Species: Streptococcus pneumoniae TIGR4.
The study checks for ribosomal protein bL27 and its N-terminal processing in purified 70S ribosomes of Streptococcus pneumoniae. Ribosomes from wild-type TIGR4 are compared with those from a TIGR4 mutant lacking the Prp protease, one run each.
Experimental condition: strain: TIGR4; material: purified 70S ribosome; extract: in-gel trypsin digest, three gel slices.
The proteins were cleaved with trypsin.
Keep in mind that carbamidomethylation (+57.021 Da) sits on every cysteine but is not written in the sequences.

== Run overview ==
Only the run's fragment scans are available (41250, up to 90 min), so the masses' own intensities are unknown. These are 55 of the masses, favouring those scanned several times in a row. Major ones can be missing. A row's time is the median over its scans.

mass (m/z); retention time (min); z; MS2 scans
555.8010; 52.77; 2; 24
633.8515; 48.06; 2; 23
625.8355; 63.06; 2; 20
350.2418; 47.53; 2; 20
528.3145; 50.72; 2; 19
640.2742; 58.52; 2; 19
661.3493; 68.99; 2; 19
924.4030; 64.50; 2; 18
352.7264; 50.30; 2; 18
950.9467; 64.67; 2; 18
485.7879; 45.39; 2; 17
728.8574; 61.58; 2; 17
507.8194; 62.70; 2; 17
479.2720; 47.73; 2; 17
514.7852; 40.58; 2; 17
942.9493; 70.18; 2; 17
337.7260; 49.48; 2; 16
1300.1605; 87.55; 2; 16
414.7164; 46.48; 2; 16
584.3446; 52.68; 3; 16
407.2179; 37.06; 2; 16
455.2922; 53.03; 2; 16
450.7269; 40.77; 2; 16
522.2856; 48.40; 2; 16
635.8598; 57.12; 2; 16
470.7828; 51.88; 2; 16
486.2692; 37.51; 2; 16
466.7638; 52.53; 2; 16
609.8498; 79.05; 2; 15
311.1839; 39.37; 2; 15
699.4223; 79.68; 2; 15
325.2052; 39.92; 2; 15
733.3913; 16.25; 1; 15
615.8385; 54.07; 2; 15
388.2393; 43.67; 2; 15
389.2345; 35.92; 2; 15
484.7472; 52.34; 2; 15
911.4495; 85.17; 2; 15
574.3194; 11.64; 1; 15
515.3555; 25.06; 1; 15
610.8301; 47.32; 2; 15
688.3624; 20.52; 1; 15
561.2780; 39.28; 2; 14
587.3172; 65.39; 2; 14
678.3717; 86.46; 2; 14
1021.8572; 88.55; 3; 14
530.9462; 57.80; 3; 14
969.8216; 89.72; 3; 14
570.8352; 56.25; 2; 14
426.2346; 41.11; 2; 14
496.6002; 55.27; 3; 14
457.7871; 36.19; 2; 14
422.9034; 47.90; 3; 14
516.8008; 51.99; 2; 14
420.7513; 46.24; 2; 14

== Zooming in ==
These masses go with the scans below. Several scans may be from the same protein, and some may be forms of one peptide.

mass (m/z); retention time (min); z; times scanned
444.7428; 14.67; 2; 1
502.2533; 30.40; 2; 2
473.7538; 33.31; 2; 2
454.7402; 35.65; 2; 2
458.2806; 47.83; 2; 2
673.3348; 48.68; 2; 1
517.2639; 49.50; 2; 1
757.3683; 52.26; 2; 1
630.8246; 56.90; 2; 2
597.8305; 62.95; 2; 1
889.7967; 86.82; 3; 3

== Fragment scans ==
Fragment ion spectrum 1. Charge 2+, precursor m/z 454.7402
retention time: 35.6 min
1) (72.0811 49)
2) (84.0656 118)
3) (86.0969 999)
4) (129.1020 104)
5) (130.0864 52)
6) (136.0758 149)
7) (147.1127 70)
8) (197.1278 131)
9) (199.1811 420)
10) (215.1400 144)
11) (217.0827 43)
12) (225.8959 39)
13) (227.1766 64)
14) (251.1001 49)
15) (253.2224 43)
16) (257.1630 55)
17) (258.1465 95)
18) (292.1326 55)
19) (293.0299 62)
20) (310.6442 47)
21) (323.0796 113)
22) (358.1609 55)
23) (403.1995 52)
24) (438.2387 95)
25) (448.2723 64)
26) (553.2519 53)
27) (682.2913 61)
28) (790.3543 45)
Sequence: LLEDYQK
Match probability: 85%
Other candidates: ILEDYQK - 10%
Peak assignments (top candidate): y1 (147.11); y3 (438.24); y4 (553.25); y5 (682.29); b2 (227.18); y1-H2O (129.10); y1-NH3 (130.09); y2-H2O (257.16); y2-NH3 (258.15); a2 (199.18); internal LED (358.16); L/I immonium (86.10); Y immonium (136.08)

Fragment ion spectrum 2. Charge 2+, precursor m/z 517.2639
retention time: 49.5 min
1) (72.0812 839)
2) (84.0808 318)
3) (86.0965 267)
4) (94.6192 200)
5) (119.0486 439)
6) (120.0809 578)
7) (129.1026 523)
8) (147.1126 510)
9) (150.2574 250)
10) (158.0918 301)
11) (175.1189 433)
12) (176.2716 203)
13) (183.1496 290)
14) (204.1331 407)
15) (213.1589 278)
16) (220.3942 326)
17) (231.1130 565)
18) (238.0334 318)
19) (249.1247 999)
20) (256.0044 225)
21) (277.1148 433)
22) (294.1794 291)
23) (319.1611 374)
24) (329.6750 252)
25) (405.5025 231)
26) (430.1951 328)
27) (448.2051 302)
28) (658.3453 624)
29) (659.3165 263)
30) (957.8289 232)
Sequence: EFVPIEDGK
Match probability: 99%
Other candidates: none in contention
Peak assignments: y1 (147.11); y2 (204.13); y3 (319.16); y4 (448.21); y6 (658.35); y6++ (329.68); b2 (277.11); y1-H2O (129.10); y4-H2O (430.20); a2 (249.12); V immonium (72.08); K-NH3 immonium (84.08); L/I immonium (86.10); F immonium (120.08)

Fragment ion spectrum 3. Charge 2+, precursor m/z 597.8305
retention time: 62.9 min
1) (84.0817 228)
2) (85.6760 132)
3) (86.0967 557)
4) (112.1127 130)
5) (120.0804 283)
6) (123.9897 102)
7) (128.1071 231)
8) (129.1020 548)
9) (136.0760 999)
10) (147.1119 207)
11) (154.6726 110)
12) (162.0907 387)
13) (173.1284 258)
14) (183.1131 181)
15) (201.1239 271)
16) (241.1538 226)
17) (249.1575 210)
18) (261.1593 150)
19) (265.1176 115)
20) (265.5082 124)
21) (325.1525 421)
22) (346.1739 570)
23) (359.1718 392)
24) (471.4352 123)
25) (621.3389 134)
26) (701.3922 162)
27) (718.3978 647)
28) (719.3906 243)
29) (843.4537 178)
Sequence: VTYIPNFVNK
Match probability: 99%
Other candidates: none in contention
Peak assignments: y1 (147.11); y2 (261.16); y5 (621.34); y6 (718.40); b2 (201.12); y1-H2O (129.10); b2-H2O (183.11); b3-H2O (346.17); a2 (173.13); internal TY (265.12); internal PNF (359.17); K-NH3 immonium (84.08); L/I immonium (86.10); F immonium (120.08); Y immonium (136.08)

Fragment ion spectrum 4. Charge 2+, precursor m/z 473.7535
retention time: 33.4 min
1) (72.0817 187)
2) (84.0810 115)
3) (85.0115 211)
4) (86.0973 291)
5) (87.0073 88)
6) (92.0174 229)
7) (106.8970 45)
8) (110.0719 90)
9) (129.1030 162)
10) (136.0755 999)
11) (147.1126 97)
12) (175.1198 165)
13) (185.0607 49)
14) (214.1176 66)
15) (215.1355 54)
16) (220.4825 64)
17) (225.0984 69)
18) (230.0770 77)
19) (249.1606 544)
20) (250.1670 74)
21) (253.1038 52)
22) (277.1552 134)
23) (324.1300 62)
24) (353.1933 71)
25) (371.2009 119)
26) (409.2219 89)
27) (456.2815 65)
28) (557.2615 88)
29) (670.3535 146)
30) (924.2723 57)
Sequence: YLLADHSK
Match probability: 95%
Other candidates: none in contention
Peak assignments: y1 (147.11); y3 (371.20); y5 (557.26); y6 (670.35); b2 (277.16); y1-H2O (129.10); y3-H2O (353.19); a2 (249.16); internal HS (225.10); internal ADH (324.13); K-NH3 immonium (84.08); L/I immonium (86.10); H immonium (110.07); Y immonium (136.08)

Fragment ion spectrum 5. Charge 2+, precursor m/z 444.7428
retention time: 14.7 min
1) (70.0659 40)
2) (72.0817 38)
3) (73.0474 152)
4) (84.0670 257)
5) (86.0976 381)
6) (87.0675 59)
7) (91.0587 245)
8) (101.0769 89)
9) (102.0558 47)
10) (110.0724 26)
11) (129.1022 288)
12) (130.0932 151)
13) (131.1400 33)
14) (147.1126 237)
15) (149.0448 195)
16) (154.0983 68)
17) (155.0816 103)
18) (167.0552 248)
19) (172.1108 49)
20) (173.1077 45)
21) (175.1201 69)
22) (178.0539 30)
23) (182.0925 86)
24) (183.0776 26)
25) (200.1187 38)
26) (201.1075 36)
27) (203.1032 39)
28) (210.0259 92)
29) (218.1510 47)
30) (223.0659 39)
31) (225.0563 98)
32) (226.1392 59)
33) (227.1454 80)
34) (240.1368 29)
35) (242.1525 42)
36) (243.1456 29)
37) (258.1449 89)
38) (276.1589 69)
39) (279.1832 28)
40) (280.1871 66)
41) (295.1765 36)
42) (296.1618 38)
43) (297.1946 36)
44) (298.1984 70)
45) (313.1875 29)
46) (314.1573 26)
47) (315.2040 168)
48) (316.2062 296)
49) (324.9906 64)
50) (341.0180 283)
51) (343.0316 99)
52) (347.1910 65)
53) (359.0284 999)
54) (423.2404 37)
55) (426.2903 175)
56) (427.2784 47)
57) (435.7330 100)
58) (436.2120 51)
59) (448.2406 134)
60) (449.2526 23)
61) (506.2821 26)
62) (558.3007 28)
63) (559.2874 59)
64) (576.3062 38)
Sequence: QALQTAEK
Match probability: 99%
Other candidates: none in contention
Peak assignments: y1 (147.11); y2 (276.16); y3 (347.19); y4 (448.24); y5 (576.31); b3 (313.19); y1-H2O (129.10); y2-H2O (258.14); b2-H2O (182.09); b2-NH3 (183.08); b3-H2O (295.18); b3-NH3 (296.16); b4-H2O (423.24); a2 (172.11); parent-H2O++ (435.73); L/I immonium (86.10); E immonium (102.06)

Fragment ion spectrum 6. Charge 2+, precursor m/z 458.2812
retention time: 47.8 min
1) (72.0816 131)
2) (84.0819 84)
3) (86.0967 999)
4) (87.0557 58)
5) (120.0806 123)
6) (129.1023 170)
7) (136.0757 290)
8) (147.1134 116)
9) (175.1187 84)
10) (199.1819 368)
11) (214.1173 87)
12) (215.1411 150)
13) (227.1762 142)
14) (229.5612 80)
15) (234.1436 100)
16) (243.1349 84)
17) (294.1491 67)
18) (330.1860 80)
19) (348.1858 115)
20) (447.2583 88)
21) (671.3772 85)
Sequence: ILEIVNSK
Match probability: 99%
Other candidates: none in contention
Peak assignments: y1 (147.11); y2 (234.14); y3 (348.19); y4 (447.26); b2 (227.18); y1-H2O (129.10); y6-H2O (671.38); a2 (199.18); internal VN (214.12); internal LE-CO (215.14); internal LE (243.13); V immonium (72.08); K-NH3 immonium (84.08); L/I immonium (86.10); N immonium (87.06)

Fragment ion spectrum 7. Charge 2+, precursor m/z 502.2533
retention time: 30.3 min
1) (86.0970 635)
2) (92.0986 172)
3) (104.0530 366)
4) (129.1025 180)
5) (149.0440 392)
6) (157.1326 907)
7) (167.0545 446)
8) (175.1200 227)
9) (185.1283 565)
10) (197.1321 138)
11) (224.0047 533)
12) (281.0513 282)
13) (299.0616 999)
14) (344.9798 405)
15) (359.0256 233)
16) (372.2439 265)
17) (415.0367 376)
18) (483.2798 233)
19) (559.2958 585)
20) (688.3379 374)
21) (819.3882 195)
Sequence: ALMEGANAAR
Match probability: 90%
Other candidates: none in contention
Peak assignments: y1 (175.12); y6 (559.30); y7 (688.34); y8 (819.39); b2 (185.13); a2 (157.13); L/I immonium (86.10); M immonium (104.05)

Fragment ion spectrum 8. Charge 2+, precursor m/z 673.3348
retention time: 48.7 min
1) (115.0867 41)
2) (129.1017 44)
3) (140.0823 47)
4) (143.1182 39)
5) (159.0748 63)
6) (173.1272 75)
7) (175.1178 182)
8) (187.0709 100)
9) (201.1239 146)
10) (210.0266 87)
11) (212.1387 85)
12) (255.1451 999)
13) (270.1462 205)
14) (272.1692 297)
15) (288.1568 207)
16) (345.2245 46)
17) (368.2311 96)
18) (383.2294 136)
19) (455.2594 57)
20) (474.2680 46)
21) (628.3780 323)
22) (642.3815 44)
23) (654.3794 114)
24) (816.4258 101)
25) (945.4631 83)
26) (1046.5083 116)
Sequence: DALTEENVEAVR
Match probability: 99%
Other candidates: none in contention
Peak assignments: y1 (175.12); y3 (345.22); y4 (474.27); y7 (816.43); y8 (945.46); y9 (1046.51); b2 (187.07); a2 (159.07)

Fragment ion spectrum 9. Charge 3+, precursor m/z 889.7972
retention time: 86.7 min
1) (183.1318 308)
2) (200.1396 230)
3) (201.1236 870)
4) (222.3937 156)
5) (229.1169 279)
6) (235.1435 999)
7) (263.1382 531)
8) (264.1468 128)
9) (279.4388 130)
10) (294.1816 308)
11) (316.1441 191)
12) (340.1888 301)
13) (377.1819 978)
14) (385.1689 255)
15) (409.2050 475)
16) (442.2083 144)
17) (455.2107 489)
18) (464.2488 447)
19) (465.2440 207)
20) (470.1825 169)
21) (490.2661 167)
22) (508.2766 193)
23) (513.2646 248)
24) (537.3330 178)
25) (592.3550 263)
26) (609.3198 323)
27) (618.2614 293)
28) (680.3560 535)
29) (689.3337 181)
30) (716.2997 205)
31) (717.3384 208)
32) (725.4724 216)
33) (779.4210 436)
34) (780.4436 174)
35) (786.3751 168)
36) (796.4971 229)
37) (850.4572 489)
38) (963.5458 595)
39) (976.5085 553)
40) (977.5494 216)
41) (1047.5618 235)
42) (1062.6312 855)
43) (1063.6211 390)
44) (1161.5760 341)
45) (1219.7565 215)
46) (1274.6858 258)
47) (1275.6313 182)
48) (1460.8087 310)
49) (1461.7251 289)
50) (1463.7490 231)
Sequence: unknown

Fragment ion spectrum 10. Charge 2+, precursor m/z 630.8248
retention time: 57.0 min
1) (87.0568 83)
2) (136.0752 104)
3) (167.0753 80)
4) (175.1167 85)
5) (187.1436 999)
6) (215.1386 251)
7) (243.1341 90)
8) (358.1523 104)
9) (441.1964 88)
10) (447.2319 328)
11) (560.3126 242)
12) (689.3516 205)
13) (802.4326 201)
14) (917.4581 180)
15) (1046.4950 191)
Sequence: TLEDLELGASGR
Match probability: 99%
Other candidates: none in contention
Peak assignments: y1 (175.12); y5 (447.23); y6 (560.31); y7 (689.35); y8 (802.43); y9 (917.46); y10 (1046.50); b2 (215.14); b4-H2O (441.20); a2 (187.14)

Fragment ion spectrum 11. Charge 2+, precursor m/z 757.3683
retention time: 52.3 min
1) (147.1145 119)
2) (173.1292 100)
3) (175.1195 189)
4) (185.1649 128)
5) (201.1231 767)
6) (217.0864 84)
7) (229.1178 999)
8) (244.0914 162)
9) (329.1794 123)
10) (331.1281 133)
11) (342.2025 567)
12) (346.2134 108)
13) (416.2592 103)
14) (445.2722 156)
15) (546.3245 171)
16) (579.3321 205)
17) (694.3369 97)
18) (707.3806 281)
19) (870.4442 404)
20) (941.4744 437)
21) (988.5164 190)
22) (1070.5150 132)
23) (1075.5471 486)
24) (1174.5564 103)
Sequence: ISENEAYQYAAVR
Match probability: 99%
Other candidates: none in contention
Peak assignments: y1 (175.12); y4 (416.26); y5 (579.33); y6 (707.38); y7 (870.44); y8 (941.47); y9 (1070.52); b2 (201.12); a2 (173.13); internal EN (244.09)

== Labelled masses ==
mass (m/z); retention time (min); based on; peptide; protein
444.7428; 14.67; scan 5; QALQTAEK; lacR-2
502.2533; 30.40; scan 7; ALMEGANAAR; pgi
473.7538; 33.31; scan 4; YLLADHSK; lacR-2
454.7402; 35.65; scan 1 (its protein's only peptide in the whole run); LLEDYQK; Cation efflux family protein (A0A0H2UQT7) (rests on one peptide)
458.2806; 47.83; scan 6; ILEIVNSK; lacR-2
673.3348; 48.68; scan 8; DALTEENVEAVR; fhs
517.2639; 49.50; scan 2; EFVPIEDGK; cysS
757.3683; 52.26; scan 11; ISENEAYQYAAVR; pgi
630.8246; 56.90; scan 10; TLEDLELGASGR; cysS
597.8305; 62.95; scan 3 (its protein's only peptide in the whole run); VTYIPNFVNK; cpoA (rests on one peptide)
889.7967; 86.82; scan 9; unknown; -

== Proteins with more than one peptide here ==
- Scans 2 and 10: 2 peptides of Cysteine--tRNA ligase (cysS, Q97S25). These scans cover residues 14-22 and 158-169 of its 447 residues.
- Scans 4, 5 and 6: 3 peptides of Lactose phosphotransferase system repressor (lacR-2, A0A0H2UQ38). These scans cover residues 10-17, 75-82 and 205-212 of its 253 residues.
- Scans 7 and 11: 2 peptides of Glucose-6-phosphate isomerase (pgi, Q97NG0). These scans cover residues 229-238 and 246-258 of its 449 residues.